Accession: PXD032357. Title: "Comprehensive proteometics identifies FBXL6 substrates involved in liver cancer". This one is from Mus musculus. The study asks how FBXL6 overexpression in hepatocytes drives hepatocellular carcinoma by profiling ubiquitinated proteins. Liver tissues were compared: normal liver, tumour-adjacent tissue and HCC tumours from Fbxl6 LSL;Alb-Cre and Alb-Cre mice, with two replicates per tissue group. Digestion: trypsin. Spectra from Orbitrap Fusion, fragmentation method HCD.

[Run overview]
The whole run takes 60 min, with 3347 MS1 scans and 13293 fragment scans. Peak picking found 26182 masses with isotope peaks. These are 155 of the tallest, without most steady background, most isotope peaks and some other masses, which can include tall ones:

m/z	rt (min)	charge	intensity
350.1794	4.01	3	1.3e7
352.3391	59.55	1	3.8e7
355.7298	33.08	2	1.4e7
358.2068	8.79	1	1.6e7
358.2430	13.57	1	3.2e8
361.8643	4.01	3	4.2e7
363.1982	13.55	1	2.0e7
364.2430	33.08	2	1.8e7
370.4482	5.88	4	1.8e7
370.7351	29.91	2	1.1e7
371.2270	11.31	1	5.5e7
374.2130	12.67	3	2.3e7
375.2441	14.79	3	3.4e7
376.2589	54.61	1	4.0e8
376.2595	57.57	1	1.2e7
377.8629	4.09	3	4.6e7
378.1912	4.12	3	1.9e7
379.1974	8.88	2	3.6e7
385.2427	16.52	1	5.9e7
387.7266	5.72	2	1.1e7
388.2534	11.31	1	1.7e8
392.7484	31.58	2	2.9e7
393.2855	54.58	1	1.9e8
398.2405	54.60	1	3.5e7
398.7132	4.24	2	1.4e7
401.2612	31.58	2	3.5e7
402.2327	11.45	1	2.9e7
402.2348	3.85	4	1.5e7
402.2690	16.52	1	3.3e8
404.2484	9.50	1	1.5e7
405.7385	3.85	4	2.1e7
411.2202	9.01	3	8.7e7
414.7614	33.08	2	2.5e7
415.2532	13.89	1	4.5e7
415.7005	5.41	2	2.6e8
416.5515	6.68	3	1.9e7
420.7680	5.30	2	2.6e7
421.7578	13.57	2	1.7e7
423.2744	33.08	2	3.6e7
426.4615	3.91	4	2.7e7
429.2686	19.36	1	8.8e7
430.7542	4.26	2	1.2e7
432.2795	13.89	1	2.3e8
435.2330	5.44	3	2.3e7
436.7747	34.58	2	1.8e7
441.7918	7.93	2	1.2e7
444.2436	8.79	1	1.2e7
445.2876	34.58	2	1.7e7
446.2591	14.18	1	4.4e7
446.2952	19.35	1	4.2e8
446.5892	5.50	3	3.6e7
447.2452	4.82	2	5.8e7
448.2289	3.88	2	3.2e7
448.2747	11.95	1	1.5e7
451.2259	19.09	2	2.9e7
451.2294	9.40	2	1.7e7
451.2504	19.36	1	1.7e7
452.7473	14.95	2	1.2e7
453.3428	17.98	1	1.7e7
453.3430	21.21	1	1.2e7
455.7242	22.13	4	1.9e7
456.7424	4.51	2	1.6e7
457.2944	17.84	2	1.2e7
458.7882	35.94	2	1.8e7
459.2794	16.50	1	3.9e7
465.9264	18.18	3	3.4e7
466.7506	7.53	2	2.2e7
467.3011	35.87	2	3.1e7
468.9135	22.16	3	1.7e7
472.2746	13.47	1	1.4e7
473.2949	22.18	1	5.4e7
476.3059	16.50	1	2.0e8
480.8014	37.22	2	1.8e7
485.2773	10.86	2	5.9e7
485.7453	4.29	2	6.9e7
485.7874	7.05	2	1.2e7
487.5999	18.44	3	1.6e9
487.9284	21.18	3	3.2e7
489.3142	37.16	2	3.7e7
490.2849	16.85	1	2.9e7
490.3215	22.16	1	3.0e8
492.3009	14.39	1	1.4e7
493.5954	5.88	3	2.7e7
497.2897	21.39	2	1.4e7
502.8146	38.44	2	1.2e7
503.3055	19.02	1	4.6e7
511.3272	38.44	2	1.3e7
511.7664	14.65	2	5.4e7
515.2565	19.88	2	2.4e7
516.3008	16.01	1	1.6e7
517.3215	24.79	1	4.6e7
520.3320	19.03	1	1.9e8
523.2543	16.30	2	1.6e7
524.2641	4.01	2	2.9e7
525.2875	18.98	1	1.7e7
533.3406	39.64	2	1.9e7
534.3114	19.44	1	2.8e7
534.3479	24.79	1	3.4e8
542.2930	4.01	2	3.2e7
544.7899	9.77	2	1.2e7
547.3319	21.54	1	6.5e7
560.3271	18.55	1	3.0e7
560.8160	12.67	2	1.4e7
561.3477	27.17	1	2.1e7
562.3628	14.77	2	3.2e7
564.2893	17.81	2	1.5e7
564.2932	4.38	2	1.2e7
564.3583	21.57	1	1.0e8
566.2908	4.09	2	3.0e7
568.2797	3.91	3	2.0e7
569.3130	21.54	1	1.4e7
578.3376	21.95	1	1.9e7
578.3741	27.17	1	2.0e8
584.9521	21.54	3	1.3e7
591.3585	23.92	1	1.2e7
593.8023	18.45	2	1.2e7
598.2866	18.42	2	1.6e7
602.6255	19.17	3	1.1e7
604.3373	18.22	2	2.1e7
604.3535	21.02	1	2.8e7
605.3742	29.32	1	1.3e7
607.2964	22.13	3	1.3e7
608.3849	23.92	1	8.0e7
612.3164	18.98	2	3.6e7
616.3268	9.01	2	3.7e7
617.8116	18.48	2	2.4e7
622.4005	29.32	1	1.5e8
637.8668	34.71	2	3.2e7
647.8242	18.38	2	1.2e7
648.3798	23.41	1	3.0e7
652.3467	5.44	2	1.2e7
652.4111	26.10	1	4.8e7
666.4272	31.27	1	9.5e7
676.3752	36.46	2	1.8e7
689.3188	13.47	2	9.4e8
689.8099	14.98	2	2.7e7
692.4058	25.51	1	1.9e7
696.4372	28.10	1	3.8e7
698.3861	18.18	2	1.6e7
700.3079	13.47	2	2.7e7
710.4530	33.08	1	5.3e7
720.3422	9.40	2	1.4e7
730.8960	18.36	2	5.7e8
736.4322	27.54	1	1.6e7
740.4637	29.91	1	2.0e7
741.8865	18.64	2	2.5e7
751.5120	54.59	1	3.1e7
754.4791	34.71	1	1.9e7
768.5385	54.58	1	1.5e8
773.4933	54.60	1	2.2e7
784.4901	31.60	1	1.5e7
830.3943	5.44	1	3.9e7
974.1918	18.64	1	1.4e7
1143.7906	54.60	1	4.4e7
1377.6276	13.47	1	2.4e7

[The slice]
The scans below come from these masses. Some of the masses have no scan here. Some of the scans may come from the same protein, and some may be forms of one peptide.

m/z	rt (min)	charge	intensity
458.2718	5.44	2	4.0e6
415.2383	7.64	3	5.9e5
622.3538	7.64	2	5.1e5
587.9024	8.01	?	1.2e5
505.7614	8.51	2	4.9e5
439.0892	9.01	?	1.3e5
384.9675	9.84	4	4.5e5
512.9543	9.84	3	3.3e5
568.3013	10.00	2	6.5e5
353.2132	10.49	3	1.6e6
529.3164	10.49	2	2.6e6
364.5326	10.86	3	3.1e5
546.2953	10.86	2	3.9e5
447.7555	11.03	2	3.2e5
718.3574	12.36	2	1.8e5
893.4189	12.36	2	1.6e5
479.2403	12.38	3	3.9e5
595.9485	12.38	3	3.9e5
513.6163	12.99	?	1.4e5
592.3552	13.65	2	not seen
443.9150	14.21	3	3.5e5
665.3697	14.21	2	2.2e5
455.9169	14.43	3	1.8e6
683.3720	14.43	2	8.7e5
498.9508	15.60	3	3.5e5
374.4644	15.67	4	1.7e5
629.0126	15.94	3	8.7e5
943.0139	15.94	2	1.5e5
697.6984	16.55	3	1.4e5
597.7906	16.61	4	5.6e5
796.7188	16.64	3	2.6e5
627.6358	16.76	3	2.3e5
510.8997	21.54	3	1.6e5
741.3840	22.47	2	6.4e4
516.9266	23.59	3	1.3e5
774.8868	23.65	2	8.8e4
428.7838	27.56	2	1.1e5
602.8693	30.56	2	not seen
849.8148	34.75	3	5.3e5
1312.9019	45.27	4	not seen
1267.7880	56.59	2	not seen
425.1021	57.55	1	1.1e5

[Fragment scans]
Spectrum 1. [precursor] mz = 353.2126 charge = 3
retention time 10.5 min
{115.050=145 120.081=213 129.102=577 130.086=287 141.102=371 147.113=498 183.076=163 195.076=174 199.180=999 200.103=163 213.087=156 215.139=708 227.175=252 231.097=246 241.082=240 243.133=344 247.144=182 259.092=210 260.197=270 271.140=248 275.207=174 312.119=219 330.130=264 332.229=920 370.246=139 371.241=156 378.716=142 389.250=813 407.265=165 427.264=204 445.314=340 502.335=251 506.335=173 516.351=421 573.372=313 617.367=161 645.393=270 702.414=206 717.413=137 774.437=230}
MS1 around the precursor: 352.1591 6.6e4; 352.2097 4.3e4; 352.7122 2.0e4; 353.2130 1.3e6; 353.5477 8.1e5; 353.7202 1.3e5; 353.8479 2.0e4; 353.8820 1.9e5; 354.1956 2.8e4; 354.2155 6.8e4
Interpreted peaks: y1-18 (129.102) | y1-17 (130.086) | y1 (147.113) | a2 (199.180) | b2 (227.175) | int EEA-18 (312.119) | int EEA (330.130) | y2-18 (371.241) | y2 (389.250) | int ALK[+114.0429] (427.264) | y3 (502.335) | y4 (573.372) | y5 (702.414)
Peptide: LLEEALK[+114.0429]K
Confidence: 0.99
Source protein: Lipolysis-stimulated lipoprotein receptor (Lsr, Q99KG5)

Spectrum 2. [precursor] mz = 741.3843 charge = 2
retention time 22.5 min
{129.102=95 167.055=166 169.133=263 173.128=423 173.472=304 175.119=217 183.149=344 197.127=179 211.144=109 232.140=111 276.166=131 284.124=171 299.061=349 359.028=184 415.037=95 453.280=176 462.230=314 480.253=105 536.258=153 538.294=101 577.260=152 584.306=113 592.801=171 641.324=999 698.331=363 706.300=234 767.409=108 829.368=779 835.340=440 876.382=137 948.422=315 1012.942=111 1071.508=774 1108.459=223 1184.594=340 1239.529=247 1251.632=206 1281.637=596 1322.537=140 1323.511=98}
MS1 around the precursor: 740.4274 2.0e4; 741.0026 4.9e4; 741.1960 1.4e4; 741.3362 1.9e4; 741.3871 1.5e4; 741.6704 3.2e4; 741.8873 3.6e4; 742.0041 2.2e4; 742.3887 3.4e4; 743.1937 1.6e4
Interpreted peaks: a2 (173.128) | y1 (175.119) | int IP-28 (183.149) | int IP (211.144) | y2 (276.166) | int PLK[+114.0429] (453.280) | y7^2 (536.258) | y4 (538.294) | y8^2 (592.801) | y9^2 (641.324) | y5 (698.331) | b6-17 (767.409) | y6 (829.368) | y7 (1071.508) | y8 (1184.594) | y9 (1281.637)
Peptide: SIPLK[+114.0429]MC[+57.0215]YVTR
Confidence: 0.99
Source protein: Beta-1-syntrophin (Sntb1, Q99L88)

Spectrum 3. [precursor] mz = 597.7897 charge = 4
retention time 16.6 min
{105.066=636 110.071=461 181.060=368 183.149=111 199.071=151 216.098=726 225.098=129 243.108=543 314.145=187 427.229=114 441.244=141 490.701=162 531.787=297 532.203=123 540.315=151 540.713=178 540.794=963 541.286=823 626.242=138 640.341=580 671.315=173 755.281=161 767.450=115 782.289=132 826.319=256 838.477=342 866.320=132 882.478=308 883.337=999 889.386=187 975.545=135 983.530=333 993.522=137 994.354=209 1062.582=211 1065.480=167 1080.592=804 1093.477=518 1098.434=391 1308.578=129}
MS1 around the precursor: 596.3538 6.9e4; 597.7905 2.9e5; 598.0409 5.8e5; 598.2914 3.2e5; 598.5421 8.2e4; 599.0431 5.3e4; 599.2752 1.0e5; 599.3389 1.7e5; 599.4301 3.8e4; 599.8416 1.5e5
Interpreted peaks: immonium H (110.071) | b2-17 (199.071) | b2 (216.098) | y2-18 (225.098) | y2 (243.108) | y3 (314.145) | y4 (427.229) | int PTK[+114.0429] (441.244) | y9-18^2 (531.787) | int PTK[+114.0429]V (540.315) | b10-18^2 (540.713) | y9^2 (540.794) | y6 (640.341) | y7 (882.478) | y8 (983.530) | b10 (1098.434) | b12 (1308.578)
Peptide: SQTEEHEEAGPLPTK[+114.0429]VNLAHS
Confidence: 0.90
Source protein: Transmembrane protein 59 (Tmem59, Q9QY73)

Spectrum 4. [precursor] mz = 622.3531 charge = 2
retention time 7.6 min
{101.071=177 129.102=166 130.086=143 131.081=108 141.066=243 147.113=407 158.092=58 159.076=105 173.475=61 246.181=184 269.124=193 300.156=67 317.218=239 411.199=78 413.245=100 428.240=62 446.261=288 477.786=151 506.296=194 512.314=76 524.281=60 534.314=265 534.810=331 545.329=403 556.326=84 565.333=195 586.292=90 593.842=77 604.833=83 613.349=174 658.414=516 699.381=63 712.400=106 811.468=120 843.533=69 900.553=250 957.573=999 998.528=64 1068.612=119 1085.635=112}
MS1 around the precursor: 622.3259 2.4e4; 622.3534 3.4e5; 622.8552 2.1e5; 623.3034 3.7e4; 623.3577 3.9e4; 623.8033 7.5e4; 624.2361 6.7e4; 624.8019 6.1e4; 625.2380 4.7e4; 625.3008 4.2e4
Interpreted peaks: immonium Q (101.071) | y1-18 (129.102) | y1-17 (130.086) | a2 (131.081) | b2-18 (141.066) | y1 (147.113) | b2 (159.076) | y2 (246.181) | b3-18 (269.124) | int VEA (300.156) | y3 (317.218) | y4 (446.261) | y9-18^2 (534.314) | y9-17^2 (534.810) | y5 (545.329) | b5 (586.292) | y10^2 (593.842) | parent-18^2 (613.349) | y6 (658.414) | b6 (699.381) | y7 (900.553) | y8 (957.573) | b9 (998.528) | y9-17 (1068.612) | y9 (1085.635)
Peptide: GTQGK[+114.0429]IVEAVK
Confidence: 0.99
Source protein: Alpha-1-antitrypsin 1-4 (Serpina1d, Q00897) (or a close relative)

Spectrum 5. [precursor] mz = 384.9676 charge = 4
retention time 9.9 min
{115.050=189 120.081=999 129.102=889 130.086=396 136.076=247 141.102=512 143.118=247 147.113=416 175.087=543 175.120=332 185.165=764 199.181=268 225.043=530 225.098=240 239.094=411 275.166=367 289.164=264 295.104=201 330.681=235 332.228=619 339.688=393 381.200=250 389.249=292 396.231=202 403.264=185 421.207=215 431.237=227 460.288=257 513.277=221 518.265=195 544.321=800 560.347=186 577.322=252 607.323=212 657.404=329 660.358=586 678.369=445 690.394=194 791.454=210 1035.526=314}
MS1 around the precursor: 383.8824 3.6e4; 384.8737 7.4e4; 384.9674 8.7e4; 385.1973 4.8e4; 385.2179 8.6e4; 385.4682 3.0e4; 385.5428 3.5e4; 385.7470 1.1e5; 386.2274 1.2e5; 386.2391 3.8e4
Interpreted peaks: y1-18 (129.102) | y1-17 (130.086) | y1 (147.113) | b2 (225.098) | b5^2 (289.164) | b6-18^2 (330.681) | b6^2 (339.688) | b3 (381.200) | y2 (389.249) | b7^2 (396.231) | b9^2 (518.265) | b5 (577.322) | b6-18 (660.358) | b6 (678.369) | b7 (791.454) | b9 (1035.526)
Peptide: SHRPVTLEDLK[+114.0429]K
Confidence: 0.99
Source protein: Cytochrome P450 4V2 (Cyp4v2, Q9DBW0)

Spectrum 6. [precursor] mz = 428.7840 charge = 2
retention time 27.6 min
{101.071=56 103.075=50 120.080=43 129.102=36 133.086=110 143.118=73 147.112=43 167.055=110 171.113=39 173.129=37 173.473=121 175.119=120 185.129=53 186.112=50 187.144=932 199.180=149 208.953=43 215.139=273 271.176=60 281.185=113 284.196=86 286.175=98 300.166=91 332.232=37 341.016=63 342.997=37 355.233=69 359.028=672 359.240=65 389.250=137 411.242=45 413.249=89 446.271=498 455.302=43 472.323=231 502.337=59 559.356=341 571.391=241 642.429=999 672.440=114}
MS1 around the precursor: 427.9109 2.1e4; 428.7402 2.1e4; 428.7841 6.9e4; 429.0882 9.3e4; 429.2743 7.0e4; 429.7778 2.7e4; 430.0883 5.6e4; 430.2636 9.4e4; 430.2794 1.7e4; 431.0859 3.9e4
Interpreted peaks: int AV-28 (143.118) | int AV (171.113) | y1 (175.119) | int LA (185.129) | a2 (187.144) | b2 (215.139) | y2-17 (271.176) | int LAV (284.196) | b3 (286.175) | int AVLA (355.233) | y3 (359.240) | y4-17 (455.302) | y4 (472.323) | y5 (571.391) | y6 (642.429)
Peptide: TLAVLALR
Confidence: 0.99
Source protein: UbiE1 (Tmt1a, Q1XG79)

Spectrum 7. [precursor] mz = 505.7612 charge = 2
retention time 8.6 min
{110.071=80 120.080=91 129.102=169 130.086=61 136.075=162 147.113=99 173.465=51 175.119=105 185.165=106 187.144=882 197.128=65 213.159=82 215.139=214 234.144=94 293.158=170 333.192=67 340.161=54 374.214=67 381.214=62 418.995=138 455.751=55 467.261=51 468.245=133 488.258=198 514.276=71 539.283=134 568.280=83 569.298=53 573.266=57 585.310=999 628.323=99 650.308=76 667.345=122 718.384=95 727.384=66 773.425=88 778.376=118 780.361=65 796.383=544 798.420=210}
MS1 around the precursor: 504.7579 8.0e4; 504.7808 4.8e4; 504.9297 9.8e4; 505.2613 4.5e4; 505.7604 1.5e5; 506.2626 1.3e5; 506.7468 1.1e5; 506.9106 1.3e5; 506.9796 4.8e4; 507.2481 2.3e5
Interpreted peaks: immonium F (120.080) | y1-18 (129.102) | y1-17 (130.086) | y1 (147.113) | a2 (187.144) | b2-18 (197.128) | b2 (215.139) | y2 (234.144) | y3 (381.214) | y4 (468.245) | y5 (539.283) | y6-17 (650.308) | y6 (667.345) | y7-18 (778.376) | y7 (796.383)
Peptide: TIEQASFSK
Confidence: 0.99
Source protein: UbiE1 (Tmt1a, Q1XG79)

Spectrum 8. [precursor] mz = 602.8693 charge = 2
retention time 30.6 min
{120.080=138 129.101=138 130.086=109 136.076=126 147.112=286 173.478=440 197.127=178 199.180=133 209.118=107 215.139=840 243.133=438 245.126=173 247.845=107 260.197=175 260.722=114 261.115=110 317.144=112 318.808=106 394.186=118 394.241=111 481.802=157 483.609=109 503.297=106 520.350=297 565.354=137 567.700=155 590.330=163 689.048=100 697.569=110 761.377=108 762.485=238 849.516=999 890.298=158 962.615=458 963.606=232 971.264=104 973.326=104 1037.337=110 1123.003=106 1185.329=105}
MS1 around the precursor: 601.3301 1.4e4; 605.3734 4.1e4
Interpreted peaks: immonium F (120.080) | y1-18 (129.101) | y1-17 (130.086) | y1 (147.112) | a2 (215.139) | b2 (243.133) | y2 (260.197) | y7^2 (481.802) | int K[+114.0429]FL (503.297) | y4 (520.350) | int ISK[+114.0429]F (590.330) | y5 (762.485) | y6 (849.516) | y7 (962.615)
Peptide: ELISK[+114.0429]FLLK
Confidence: 0.99
Source protein: a variant or close relative of Alpha-1-antitrypsin 1-4 (Serpina1d, Q00897)

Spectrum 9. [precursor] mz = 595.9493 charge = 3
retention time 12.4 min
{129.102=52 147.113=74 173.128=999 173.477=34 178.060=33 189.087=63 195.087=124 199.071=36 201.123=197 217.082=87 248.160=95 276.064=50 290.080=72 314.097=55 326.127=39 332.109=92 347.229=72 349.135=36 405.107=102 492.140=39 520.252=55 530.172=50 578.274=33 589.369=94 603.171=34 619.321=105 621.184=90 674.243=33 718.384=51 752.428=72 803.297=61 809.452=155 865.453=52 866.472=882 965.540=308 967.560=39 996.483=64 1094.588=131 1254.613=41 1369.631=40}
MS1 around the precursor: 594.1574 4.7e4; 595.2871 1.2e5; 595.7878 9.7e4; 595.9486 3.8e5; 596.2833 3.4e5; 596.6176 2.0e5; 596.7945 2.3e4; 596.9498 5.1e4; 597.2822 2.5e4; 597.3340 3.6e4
Interpreted peaks: y1-18 (129.102) | y1 (147.113) | a2 (173.128) | int SE-28 (189.087) | int SE-18 (199.071) | b2 (201.123) | int SE (217.082) | y2 (248.160) | int DC[+57.0215] (276.064) | int C[+57.0215]E (290.080) | int SED-18 (314.097) | int SED (332.109) | y3 (347.229) | int EDC[+57.0215] (405.107) | int SEDC[+57.0215] (492.140) | int GGYK[+114.0429] (520.252) | y4 (589.369) | b6-18 (674.243) | y5 (752.428) | y6 (809.452) | y7 (866.472) | y8 (965.540) | y9 (1094.588) | y10 (1254.613) | y11 (1369.631)
Peptide: SLSEDC[+57.0215]EVGGYK[+114.0429]VTK
Confidence: 0.99
Source protein: Cytochrome P450 4V2 (Cyp4v2, Q9DBW0)

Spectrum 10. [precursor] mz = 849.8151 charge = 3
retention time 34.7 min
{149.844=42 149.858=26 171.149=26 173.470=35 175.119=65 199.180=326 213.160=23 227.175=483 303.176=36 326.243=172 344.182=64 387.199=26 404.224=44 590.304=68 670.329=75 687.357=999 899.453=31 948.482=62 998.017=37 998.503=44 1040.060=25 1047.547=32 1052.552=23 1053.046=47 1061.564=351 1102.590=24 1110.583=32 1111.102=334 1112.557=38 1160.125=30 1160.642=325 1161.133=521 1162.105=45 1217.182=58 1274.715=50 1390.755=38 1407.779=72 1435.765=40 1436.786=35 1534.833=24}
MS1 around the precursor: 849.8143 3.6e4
Interpreted peaks: none
Peptide: not identified

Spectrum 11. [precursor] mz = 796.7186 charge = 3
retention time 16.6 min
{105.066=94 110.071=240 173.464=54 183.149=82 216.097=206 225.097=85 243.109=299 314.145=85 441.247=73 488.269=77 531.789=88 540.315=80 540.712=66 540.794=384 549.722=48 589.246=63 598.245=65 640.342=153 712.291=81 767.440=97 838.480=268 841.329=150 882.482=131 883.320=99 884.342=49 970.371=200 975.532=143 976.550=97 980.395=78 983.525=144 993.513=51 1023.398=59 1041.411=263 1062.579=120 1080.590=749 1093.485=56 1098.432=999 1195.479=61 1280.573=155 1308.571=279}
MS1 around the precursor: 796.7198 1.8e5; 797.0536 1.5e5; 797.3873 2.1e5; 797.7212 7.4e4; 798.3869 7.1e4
The same neutral mass as scan 3, in a different charge state and at about the same time. The peaks in common include scan 3's b10, b12, y2, y3, y6, y7, y8 and y9^2.
Interpreted peaks: immonium H (110.071) | b2 (216.097) | y2-18 (225.097) | y2 (243.109) | y3 (314.145) | int PTK[+114.0429] (441.247) | y9-18^2 (531.789) | int PTK[+114.0429]V (540.315) | b10-18^2 (540.712) | y9^2 (540.794) | b10^2 (549.722) | b11-18^2 (589.246) | b11^2 (598.245) | y6 (640.342) | b6 (712.291) | int PTK[+114.0429]VNL (767.440) | b7 (841.329) | y7 (882.482) | b8 (970.371) | y8 (983.525) | b9-18 (1023.398) | b9 (1041.411) | y9-18 (1062.579) | y9 (1080.590) | b10 (1098.432) | b11 (1195.479) | a12 (1280.573) | b12 (1308.571)
Peptide: SQTEEHEEAGPLPTK[+114.0429]VNLAHS
Confidence: 0.99
Source protein: Transmembrane protein 59 (Tmem59, Q9QY73)

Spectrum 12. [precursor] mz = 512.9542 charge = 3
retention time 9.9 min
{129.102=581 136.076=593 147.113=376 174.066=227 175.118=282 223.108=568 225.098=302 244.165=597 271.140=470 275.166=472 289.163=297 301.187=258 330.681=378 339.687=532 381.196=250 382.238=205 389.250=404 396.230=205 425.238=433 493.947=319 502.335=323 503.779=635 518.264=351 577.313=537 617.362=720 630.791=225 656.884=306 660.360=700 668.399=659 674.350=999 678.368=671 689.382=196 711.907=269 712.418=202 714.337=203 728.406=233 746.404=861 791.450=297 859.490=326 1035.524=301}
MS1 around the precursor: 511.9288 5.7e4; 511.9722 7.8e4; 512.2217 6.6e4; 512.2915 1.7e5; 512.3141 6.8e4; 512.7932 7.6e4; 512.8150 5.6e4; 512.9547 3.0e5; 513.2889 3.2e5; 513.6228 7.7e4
The same neutral mass as scan 5, in a different charge state and at about the same time. Recurring here: that scan's b6, b6^2, b7, b7^2, b9, b9^2, y1 and y2.
Interpreted peaks: y1-18 (129.102) | y1 (147.113) | b2 (225.098) | b5^2 (289.163) | b6-18^2 (330.681) | b6^2 (339.687) | b3 (381.196) | y2 (389.250) | b7^2 (396.230) | y3 (502.335) | b9^2 (518.264) | y4 (617.362) | y10^2 (656.884) | b6-18 (660.360) | b6 (678.368) | y5 (746.404) | b7 (791.450) | y6 (859.490) | b9 (1035.524)
Peptide: SHRPVTLEDLK[+114.0429]K
Confidence: 0.99
Source protein: Cytochrome P450 4V2 (Cyp4v2, Q9DBW0)

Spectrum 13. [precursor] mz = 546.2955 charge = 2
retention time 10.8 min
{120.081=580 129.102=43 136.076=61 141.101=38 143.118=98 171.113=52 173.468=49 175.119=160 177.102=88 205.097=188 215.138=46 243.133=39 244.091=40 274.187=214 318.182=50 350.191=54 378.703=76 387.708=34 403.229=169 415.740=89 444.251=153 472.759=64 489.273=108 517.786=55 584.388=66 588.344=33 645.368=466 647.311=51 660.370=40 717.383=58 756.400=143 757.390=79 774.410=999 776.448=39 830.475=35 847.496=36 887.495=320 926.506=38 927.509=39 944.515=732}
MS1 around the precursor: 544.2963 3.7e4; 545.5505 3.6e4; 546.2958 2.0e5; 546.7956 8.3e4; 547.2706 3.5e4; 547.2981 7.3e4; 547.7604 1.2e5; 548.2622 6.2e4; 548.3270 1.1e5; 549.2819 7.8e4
Interpreted peaks: immonium F (120.081) | int GI-28 (143.118) | int GI (171.113) | y1 (175.119) | a2 (177.102) | b2 (205.097) | int IE-28 (215.138) | int IE (243.133) | y2 (274.187) | b3 (318.182) | y5-18^2 (378.703) | y5^2 (387.708) | y3 (403.229) | y6^2 (444.251) | y7^2 (472.759) | y4 (645.368) | y5-18 (756.400) | y5-17 (757.390) | y5 (774.410) | y6 (887.495) | y7-18 (926.506) | y7-18+i (927.509) | y7 (944.515)
Peptide: FGIEK[+114.0429]EVR
Confidence: 0.99
Source protein: Hepatocyte growth factor-regulated tyrosine kinase substrate (Hgs, Q99LI8)

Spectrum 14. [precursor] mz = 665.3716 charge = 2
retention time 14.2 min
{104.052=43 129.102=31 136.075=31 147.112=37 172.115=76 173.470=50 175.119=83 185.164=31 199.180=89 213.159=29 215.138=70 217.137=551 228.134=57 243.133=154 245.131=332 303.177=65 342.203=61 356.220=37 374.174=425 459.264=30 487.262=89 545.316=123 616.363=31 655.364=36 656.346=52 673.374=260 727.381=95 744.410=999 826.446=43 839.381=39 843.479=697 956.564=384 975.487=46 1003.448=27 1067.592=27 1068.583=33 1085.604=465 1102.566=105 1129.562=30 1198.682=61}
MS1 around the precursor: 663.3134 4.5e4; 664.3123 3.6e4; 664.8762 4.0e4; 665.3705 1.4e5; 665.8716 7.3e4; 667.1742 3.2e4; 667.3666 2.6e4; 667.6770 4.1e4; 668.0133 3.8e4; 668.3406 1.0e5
Interpreted peaks: immonium M (104.052) | y1 (175.119) | int LV-28 (185.164) | int LV (213.159) | int LE-28 (215.138) | a2 (217.137) | int LE (243.133) | b2 (245.131) | y2 (303.177) | int ELV (342.203) | int LEL (356.220) | b3 (374.174) | a4 (459.264) | b4 (487.262) | y3 (545.316) | y4-18 (655.364) | y4-17 (656.346) | y4 (673.374) | y5-17 (727.381) | y5 (744.410) | y6-17 (826.446) | y6 (843.479) | y7 (956.564) | y8-18 (1067.592) | y8-17 (1068.583) | y8 (1085.604) | y9 (1198.682)
Peptide: MLELVAQK[+114.0429]QR
Confidence: 0.99
Source protein: UBX domain-containing protein 1 (Ubxn1, Q922Y1)

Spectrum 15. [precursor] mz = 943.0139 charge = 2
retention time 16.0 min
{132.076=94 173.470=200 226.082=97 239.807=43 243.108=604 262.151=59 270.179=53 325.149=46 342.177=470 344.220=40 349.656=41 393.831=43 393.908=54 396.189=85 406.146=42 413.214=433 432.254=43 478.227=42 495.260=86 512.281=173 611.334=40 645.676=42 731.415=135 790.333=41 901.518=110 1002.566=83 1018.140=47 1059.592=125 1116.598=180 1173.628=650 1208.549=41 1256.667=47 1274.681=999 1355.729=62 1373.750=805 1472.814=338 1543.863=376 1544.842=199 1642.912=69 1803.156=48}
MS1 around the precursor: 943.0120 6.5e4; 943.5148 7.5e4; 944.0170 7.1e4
Interpreted peaks: b2-17 (226.082) | b2 (243.108) | y2 (262.151) | int VAV (270.179) | b3-17 (325.149) | b3 (342.177) | b4-17 (396.189) | b4 (413.214) | y4 (432.254) | b5-17 (495.260) | b5 (512.281) | y6 (731.415) | y8 (901.518) | y9 (1002.566) | y10 (1059.592) | y11 (1116.598) | y12 (1173.628) | y13-18 (1256.667) | y13 (1274.681) | y14-18 (1355.729) | y14 (1373.750) | y15 (1472.814) | y16 (1543.863) | y17 (1642.912)
Peptide: NQVAVVTGGGTGIGK[+114.0429]AVSR
Confidence: 0.99
Source protein: Peroxisomal trans-2-enoyl-CoA reductase (Pecr, Q99MZ7)

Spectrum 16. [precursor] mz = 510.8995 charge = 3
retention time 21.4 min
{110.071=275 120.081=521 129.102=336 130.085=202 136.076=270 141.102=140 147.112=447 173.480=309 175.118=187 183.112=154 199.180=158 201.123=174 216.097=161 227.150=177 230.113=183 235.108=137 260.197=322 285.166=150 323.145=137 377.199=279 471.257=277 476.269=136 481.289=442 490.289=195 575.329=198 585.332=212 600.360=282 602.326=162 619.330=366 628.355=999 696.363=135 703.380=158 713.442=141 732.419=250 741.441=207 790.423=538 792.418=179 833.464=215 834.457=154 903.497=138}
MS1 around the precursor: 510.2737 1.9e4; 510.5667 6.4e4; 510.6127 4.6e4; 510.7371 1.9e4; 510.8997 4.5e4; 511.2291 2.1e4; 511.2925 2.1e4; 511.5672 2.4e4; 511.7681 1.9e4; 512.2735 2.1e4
Interpreted peaks: none
Peptide: none found

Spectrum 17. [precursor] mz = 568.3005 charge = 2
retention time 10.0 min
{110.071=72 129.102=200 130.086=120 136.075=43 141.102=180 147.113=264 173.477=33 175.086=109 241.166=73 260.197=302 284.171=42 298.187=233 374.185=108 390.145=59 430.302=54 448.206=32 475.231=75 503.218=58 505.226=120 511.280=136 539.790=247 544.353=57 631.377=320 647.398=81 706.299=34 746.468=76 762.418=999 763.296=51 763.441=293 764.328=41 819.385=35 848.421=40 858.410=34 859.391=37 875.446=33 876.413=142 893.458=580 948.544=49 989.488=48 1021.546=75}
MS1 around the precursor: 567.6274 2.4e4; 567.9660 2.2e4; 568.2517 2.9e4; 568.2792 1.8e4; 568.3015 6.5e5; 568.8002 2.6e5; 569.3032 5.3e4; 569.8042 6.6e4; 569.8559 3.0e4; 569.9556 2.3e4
Interpreted peaks: y1-18 (129.102) | y1-17 (130.086) | y1 (147.113) | y2 (260.197) | b3 (374.185) | b4 (505.226) | y4 (631.377) | y5 (762.418) | y6-18 (875.446) | b6 (876.413) | y6 (893.458) | b7 (989.488)
Peptide: KNMMEK[+114.0429]IK
Confidence: 0.85
Not ruled out: NKMMEK[+114.0429]IK (0.10)
Source protein: Filamin-A-interacting protein 1 (Filip1, Q9CS72)

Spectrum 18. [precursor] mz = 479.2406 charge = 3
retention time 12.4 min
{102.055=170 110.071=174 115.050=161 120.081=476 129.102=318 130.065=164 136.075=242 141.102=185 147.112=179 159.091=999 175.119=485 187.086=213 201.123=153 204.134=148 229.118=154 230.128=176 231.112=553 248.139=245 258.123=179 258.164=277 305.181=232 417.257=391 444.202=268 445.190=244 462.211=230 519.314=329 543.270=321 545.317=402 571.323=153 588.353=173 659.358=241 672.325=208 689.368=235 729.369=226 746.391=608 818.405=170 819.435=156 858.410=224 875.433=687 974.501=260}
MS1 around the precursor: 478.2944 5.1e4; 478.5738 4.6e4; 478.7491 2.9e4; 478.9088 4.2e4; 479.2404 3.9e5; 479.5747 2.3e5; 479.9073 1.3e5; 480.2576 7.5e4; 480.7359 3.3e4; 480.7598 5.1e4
Interpreted peaks: immonium E (102.055) | immonium F (120.081) | immonium W (159.091) | y1 (175.119) | int VE-28 (201.123) | int VE (229.118) | a2 (248.139) | b2-18 (258.123) | y2 (417.257) | b3-18 (444.202) | b3-17 (445.190) | b3 (462.211) | b4-18 (543.270) | y3 (545.317) | y4 (659.358) | y5-17 (729.369) | y5 (746.391) | y6-17 (858.410) | y6 (875.433) | y7 (974.501)
Peptide: QFWVESNQK[+114.0429]R
Confidence: 0.99
Source protein: Cytochrome P450 4V2 (Cyp4v2, Q9DBW0)

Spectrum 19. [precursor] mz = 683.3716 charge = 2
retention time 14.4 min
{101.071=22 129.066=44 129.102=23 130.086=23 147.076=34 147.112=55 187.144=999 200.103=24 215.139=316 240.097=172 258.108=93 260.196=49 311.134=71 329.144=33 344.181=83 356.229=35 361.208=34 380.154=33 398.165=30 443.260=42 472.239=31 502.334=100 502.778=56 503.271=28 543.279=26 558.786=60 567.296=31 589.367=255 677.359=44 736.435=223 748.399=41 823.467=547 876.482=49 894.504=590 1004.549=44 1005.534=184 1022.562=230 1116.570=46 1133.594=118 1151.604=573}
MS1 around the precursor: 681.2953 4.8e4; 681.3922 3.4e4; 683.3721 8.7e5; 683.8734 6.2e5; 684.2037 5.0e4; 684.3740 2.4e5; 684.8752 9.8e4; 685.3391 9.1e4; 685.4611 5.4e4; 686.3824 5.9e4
Compared with scan 7, the neutral mass is about 355.22 Da heavier. The peaks in common include that scan's b2 and y1. Moved by the same mass: that scan's y2 to 589.367 (y4 here), y3 to 736.435 (y5 here), y4 to 823.467 (y6 here), y5 to 894.504 (y7 here), y6 to 1022.562 (y8 here).
Interpreted peaks: immonium Q (101.071) | y1-18 (129.102) | y1-17 (130.086) | y1 (147.112) | a2 (187.144) | int QA (200.103) | b2 (215.139) | int EQ-18 (240.097) | int EQ (258.108) | y2 (260.196) | int EQA-18 (311.134) | int EQA (329.144) | b3 (344.181) | int K[+114.0429]L (356.229) | int SK[+114.0429]L (443.260) | b4 (472.239) | y3 (502.334) | y8-18^2 (502.778) | y8-17^2 (503.271) | b5 (543.279) | y9-18^2 (567.296) | y4 (589.367) | y5 (736.435) | y6 (823.467) | y7 (894.504) | y8-18 (1004.549) | y8-17 (1005.534) | y8 (1022.562) | y9-18 (1133.594) | y9 (1151.604)
Peptide: TIEQASFSK[+114.0429]LK
Confidence: 0.99
Source protein: UbiE1 (Tmt1a, Q1XG79)

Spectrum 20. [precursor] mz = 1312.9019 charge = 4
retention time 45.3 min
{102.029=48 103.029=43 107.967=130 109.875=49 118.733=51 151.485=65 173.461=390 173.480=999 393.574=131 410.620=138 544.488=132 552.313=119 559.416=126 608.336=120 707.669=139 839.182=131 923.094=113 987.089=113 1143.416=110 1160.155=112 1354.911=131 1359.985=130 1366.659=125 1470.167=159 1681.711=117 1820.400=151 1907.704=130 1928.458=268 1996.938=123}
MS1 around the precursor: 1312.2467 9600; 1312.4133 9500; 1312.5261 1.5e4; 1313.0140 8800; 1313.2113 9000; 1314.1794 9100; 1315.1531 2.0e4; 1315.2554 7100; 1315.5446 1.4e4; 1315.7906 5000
Interpreted peaks: none
Peptide: no reliable match

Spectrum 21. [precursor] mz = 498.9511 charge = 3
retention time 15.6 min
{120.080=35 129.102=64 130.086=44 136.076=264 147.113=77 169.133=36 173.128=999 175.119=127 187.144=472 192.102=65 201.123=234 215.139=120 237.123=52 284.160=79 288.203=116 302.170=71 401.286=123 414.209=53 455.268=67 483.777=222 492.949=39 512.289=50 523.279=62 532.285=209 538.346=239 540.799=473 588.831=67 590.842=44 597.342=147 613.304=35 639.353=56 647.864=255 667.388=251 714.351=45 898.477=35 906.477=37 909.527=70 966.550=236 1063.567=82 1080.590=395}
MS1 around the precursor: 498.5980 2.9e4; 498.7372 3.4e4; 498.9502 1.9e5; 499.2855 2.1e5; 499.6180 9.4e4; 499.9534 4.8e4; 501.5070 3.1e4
Interpreted peaks: a2 (173.128) | y1 (175.119) | int LT-28 (187.144) | b2 (201.123) | int LT (215.139) | b3-18 (284.160) | y2 (288.203) | b3 (302.170) | y3 (401.286) | int NGK[+114.0429] (414.209) | y6^2 (455.268) | y7^2 (483.777) | parent-18^3 (492.949) | y8-17^2 (532.285) | y4 (538.346) | y8^2 (540.799) | y9-17^2 (588.831) | y9^2 (597.342) | y10-17^2 (639.353) | y10^2 (647.864) | y5 (667.388) | y6 (909.527) | y7 (966.550) | y8-17 (1063.567) | y8 (1080.590)
Peptide: SLTINGK[+114.0429]EHLLR
Confidence: 0.99
Source protein: Isoform B of DnaJ homolog subfamily B member 6 (Dnajb6, O54946-2)

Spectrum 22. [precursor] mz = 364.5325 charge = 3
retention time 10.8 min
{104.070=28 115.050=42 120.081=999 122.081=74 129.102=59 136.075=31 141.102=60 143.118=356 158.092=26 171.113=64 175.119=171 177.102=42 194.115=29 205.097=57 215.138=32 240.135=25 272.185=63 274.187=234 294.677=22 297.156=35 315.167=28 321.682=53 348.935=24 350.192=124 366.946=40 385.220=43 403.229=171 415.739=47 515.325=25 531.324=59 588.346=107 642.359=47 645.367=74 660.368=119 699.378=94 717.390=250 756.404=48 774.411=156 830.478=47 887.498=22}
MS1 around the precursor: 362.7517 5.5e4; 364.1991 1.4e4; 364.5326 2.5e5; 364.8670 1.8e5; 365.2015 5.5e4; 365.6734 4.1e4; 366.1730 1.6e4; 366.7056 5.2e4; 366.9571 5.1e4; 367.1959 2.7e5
Same neutral mass as scan 13, at another charge and at about the same time. The peaks in common include scan 13's b2, y1, y2, y3, y4, y5 and y6.
Interpreted peaks: immonium F (120.081) | int GI-28 (143.118) | y1-17 (158.092) | int GI (171.113) | y1 (175.119) | a2 (177.102) | b2 (205.097) | y2 (274.187) | y3-18 (385.220) | y3 (403.229) | y4 (645.367) | y5-18 (756.404) | y5 (774.411) | y6 (887.498)
Peptide: FGIEK[+114.0429]EVR
Confidence: 0.99
Source protein: Hepatocyte growth factor-regulated tyrosine kinase substrate (Hgs, Q99LI8)

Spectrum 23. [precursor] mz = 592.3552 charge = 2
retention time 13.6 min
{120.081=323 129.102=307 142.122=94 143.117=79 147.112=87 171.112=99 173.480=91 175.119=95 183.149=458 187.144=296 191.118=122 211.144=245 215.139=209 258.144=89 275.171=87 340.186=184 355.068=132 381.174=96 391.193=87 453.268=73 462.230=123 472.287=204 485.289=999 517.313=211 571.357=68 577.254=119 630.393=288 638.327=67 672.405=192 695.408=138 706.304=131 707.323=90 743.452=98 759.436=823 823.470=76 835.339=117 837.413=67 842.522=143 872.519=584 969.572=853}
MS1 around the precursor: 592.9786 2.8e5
Interpreted peaks: y1-18 (129.102) | y1 (147.112) | int PL-28 (183.149) | a2 (187.144) | int PL (211.144) | b2 (215.139) | y2-17 (258.144) | y2 (275.171) | int PLE (340.186) | int PLEL (453.268) | y7^2 (485.289) | y3 (517.313) | y4 (630.393) | int PLELK[+114.0429] (695.408) | y5 (759.436) | int PLELK[+114.0429]Q (823.470) | y6 (872.519) | y7 (969.572)
Peptide: LTPLELK[+114.0429]QK
Confidence: 0.99
Source protein: Bifunctional 3'-phosphoadenosine 5'-phosphosulfate synthase 2 (Papss2, O88428)

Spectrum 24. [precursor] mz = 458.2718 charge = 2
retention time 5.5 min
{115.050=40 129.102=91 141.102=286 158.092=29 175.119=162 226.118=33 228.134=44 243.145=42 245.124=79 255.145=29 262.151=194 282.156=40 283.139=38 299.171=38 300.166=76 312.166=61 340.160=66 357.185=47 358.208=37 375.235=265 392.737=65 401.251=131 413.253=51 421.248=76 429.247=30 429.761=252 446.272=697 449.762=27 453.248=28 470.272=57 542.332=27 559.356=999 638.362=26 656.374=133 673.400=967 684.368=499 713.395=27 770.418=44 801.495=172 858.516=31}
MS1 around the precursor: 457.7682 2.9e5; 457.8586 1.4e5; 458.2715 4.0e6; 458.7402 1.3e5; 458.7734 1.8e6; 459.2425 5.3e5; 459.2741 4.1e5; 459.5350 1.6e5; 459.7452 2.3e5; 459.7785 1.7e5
Interpreted peaks: y1-17 (158.092) | y1 (175.119) | int NL (228.134) | y2-17 (245.124) | y2 (262.151) | int NLA (299.171) | b2-17 (340.160) | b2 (357.185) | y3-17 (358.208) | y3 (375.235) | y4-17 (429.247) | y4 (446.272) | parent-17^2 (449.762) | b3-17 (453.248) | b3 (470.272) | y5-17 (542.332) | y5 (559.356) | y6-17 (656.374) | y6 (673.400)
Peptide: K[+114.0429]NLALSR
Confidence: 0.99
Source protein: Lipolysis-stimulated lipoprotein receptor (Lsr, Q99KG5) (or a close relative)

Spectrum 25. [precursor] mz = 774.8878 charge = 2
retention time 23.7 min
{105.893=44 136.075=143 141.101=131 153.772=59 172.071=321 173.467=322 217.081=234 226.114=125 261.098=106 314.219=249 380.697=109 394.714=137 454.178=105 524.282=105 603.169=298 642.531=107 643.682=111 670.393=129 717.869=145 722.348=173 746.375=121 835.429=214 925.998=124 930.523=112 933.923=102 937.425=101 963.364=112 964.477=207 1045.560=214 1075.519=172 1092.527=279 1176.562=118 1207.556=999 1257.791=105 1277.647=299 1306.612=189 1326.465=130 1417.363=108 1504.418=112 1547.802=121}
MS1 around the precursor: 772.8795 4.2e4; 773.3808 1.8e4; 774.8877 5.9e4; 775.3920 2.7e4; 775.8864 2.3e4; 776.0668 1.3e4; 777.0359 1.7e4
Interpreted peaks: a2 (314.219) | y6 (722.348) | y7 (835.429) | y8 (964.477) | y9-17 (1075.519) | y9 (1092.527) | y10 (1207.556) | y11 (1306.612)
Peptide: K[+114.0429]VDQELDEVFGR
Confidence: 0.99
Source protein: Cytochrome P450 4V2 (Cyp4v2, Q9DBW0)

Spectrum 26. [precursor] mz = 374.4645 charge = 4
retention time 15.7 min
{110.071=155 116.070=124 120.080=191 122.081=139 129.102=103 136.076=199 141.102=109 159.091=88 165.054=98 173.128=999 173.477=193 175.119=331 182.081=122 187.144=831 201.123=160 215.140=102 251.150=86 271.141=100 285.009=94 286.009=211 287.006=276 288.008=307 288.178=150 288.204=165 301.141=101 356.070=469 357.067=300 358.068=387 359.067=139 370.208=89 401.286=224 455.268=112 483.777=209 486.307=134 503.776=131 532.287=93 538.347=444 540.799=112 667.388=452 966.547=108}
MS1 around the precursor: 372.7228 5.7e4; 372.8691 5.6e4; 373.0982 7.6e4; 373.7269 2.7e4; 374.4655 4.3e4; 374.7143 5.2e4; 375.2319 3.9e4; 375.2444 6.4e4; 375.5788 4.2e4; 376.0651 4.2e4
The same neutral mass as scan 21, in a different charge state and at about the same time. The peaks in common include that scan's y2, y3, y4, y5, y6^2, y7, y7^2 and y8^2.
Interpreted peaks: immonium H (110.071) | a2 (173.128) | y1 (175.119) | int LT-28 (187.144) | b2 (201.123) | int LT (215.140) | int HL (251.150) | y2 (288.204) | parent-17^4 (370.208) | y3 (401.286) | y6^2 (455.268) | y7^2 (483.777) | y8-17^2 (532.287) | y4 (538.347) | y8^2 (540.799) | y5 (667.388) | y7 (966.547)
Peptide: SLTINGK[+114.0429]EHLLR
Confidence: 0.99
Source protein: Isoform B of DnaJ homolog subfamily B member 6 (Dnajb6, O54946-2)

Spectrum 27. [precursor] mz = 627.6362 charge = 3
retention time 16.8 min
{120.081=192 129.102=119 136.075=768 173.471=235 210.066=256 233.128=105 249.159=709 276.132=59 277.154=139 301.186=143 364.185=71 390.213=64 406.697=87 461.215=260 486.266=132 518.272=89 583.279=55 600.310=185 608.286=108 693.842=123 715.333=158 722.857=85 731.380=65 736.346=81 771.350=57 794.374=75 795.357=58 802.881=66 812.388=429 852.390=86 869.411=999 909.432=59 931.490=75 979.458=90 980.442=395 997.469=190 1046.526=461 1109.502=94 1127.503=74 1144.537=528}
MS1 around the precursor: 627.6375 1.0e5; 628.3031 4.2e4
Interpreted peaks: immonium F (120.081) | y1-18 (129.102) | immonium Y (136.075) | a2 (249.159) | int FQ (276.132) | b2 (277.154) | y3 (301.186) | b3 (364.185) | int K[+114.0429]F (390.213) | y8^2 (406.697) | int SMK[+114.0429] (461.215) | y5 (486.266) | int K[+114.0429]FQ (518.272) | y6-17 (583.279) | y6 (600.310) | int SMK[+114.0429]F (608.286) | y12^2 (693.842) | y7 (715.333) | y8-18 (794.374) | y8-17 (795.357) | y14^2 (802.881) | y8 (812.388) | y9-17 (852.390) | y9 (869.411) | y10-18 (979.458) | y10-17 (980.442) | y10 (997.469) | y11-17 (1127.503) | y11 (1144.537)
Peptide: LYSMK[+114.0429]FQGPDNGQGPK
Confidence: 0.99
Source protein: Thioredoxin-like protein 1 (Txnl1, Q8CDN6)

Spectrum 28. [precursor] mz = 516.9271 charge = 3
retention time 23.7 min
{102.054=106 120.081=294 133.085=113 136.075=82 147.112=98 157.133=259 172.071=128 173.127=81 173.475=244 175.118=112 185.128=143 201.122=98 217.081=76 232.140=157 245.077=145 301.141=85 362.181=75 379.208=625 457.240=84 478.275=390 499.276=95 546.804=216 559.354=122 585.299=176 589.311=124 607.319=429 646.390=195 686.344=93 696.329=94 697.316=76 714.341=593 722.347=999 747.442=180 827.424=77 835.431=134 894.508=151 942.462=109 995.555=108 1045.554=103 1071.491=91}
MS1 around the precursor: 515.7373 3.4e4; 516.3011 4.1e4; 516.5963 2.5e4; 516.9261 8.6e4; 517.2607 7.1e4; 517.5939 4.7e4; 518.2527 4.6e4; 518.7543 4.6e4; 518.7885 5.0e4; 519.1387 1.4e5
Interpreted peaks: immonium E (102.054) | immonium F (120.081) | y1 (175.118) | int DE-28 (217.081) | y2 (232.140) | int DE (245.077) | y3-17 (362.181) | y3 (379.208) | b3 (457.240) | y4 (478.275) | b4 (585.299) | y5-18 (589.311) | y5 (607.319) | a5 (686.344) | b5-18 (696.329) | b5-17 (697.316) | b5 (714.341) | y6 (722.347) | b6 (827.424) | y7 (835.431) | b8 (1071.491)
Peptide: K[+114.0429]VDQELDEVFGR
Confidence: 0.99
Source protein: Cytochrome P450 4V2 (Cyp4v2, Q9DBW0)

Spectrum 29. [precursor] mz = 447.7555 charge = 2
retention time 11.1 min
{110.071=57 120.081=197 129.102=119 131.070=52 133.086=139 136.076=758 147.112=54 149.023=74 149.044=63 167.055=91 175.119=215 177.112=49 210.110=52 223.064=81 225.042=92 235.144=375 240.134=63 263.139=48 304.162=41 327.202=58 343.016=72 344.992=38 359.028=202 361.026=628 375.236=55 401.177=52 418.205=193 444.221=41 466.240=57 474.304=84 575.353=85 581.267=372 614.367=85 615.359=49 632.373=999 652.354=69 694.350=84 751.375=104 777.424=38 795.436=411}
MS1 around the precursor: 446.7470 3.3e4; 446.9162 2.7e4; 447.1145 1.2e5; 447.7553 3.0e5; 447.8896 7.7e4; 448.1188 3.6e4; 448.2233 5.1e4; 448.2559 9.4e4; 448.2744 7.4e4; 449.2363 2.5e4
Interpreted peaks: immonium Y (136.076) | y1 (175.119) | a2 (235.144) | b2 (263.139) | y3 (375.236) | y4 (474.304) | y5 (575.353) | y6-18 (614.367) | y6 (632.373) | y7-18 (777.424) | y7 (795.436)
Peptide: VYGTVLSR
Confidence: 0.99
Source protein: Alpha-aminoadipic semialdehyde synthase, mitochondrial (Aass, Q99K67)

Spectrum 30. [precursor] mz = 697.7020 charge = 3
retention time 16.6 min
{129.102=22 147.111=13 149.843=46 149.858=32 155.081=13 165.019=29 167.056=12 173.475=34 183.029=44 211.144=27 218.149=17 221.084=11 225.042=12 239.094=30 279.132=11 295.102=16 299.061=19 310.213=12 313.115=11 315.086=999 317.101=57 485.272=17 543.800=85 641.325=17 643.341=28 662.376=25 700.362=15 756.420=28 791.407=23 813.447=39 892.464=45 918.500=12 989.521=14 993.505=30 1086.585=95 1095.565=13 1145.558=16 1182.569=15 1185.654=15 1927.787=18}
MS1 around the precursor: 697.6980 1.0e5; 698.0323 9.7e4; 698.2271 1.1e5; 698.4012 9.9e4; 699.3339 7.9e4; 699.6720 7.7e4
Interpreted peaks: y1-18 (129.102) | y1 (147.111) | y2 (218.149) | b3 (485.272) | b5 (643.341) | y6 (662.376) | b6 (756.420) | y7 (791.407) | b7 (813.447) | y8 (892.464) | y9 (993.505)
Peptide: K[+114.0429]EITGIGPSTTTETETIAK
Confidence: 0.90
Source protein: Vacuolar protein sorting-associated protein 26A (Vps26a, P40336)

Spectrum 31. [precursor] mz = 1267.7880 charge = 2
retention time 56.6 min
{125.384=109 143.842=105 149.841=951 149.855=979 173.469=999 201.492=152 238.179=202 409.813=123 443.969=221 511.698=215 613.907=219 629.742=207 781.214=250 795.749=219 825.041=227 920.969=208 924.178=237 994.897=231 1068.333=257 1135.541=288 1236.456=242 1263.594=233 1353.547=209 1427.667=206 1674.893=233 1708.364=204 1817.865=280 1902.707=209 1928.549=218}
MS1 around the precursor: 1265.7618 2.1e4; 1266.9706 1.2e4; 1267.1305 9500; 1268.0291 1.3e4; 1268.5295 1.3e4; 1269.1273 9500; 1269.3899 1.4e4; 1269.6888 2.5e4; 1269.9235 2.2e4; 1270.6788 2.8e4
Interpreted peaks: none
Peptide: unidentified

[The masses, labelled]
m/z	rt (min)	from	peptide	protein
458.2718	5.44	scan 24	K[+114.0429]NLALSR	Lsr (or a close relative)
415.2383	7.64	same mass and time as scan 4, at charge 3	GTQGK[+114.0429]IVEAVK	Serpina1d (or a close relative)
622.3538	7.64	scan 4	GTQGK[+114.0429]IVEAVK	Serpina1d (or a close relative)
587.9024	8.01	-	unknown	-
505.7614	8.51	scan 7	TIEQASFSK	Tmt1a
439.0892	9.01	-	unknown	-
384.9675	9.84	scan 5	SHRPVTLEDLK[+114.0429]K	Cyp4v2
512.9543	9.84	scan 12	SHRPVTLEDLK[+114.0429]K	Cyp4v2
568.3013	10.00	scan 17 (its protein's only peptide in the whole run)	KNMMEK[+114.0429]IK	Filip1 (rests on one peptide)
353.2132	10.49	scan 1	LLEEALK[+114.0429]K	Lsr
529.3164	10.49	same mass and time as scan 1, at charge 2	LLEEALK[+114.0429]K	Lsr
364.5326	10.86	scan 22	FGIEK[+114.0429]EVR	Hgs
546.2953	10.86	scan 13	FGIEK[+114.0429]EVR	Hgs
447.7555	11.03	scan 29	VYGTVLSR	Aass
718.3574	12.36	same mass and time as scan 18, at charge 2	QFWVESNQK[+114.0429]R	Cyp4v2
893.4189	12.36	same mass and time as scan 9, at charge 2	SLSEDC[+57.0215]EVGGYK[+114.0429]VTK	Cyp4v2
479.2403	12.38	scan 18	QFWVESNQK[+114.0429]R	Cyp4v2
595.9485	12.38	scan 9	SLSEDC[+57.0215]EVGGYK[+114.0429]VTK	Cyp4v2
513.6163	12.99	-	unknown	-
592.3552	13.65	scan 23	LTPLELK[+114.0429]QK	Papss2
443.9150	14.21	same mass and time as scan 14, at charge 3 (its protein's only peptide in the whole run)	MLELVAQK[+114.0429]QR	Ubxn1 (rests on one peptide)
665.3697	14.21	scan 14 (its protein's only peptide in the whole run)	MLELVAQK[+114.0429]QR	Ubxn1 (rests on one peptide)
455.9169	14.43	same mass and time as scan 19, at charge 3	TIEQASFSK[+114.0429]LK	Tmt1a
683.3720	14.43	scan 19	TIEQASFSK[+114.0429]LK	Tmt1a
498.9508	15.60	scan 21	SLTINGK[+114.0429]EHLLR	Dnajb6
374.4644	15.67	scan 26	SLTINGK[+114.0429]EHLLR	Dnajb6
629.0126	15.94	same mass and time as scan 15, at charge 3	NQVAVVTGGGTGIGK[+114.0429]AVSR	Pecr
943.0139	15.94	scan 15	NQVAVVTGGGTGIGK[+114.0429]AVSR	Pecr
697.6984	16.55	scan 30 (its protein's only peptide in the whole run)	K[+114.0429]EITGIGPSTTTETETIAK	Vps26a (rests on one peptide)
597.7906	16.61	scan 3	SQTEEHEEAGPLPTK[+114.0429]VNLAHS	Tmem59
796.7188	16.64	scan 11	SQTEEHEEAGPLPTK[+114.0429]VNLAHS	Tmem59
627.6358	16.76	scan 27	LYSMK[+114.0429]FQGPDNGQGPK	Txnl1
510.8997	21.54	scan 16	unknown	-
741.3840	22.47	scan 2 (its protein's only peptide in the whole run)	SIPLK[+114.0429]MC[+57.0215]YVTR	Sntb1 (rests on one peptide)
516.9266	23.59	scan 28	K[+114.0429]VDQELDEVFGR	Cyp4v2
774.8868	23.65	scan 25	K[+114.0429]VDQELDEVFGR	Cyp4v2
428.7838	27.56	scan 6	TLAVLALR	Tmt1a
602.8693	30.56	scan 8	ELISK[+114.0429]FLLK	a variant or close relative of Serpina1d
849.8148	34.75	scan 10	unknown	-
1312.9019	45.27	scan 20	unknown	-
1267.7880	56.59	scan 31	unknown	-
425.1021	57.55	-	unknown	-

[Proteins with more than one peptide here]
- Scans 1 and 24: 2 peptides of Lipolysis-stimulated lipoprotein receptor (Lsr, Q99KG5). These scans cover residues 532-539 and 583-589 of its 594 residues. 1 of the peptides could also come from a close relative.
- Scans 4 and 8: 2 peptides of Alpha-1-antitrypsin 1-4 (Serpina1d, Q00897) or of its close relatives.
- Scans 5, 9, 12, 18, 25 and 28: 4 peptides of Cytochrome P450 4V2 (Cyp4v2, Q9DBW0). These scans cover residues 354-377, 401-415 and 487-496 of its 525 residues.
- Scans 6, 7 and 19: 3 peptides of UbiE1 (Tmt1a, Q1XG79). These scans cover residues 2-9 and 211-221 of its 246 residues.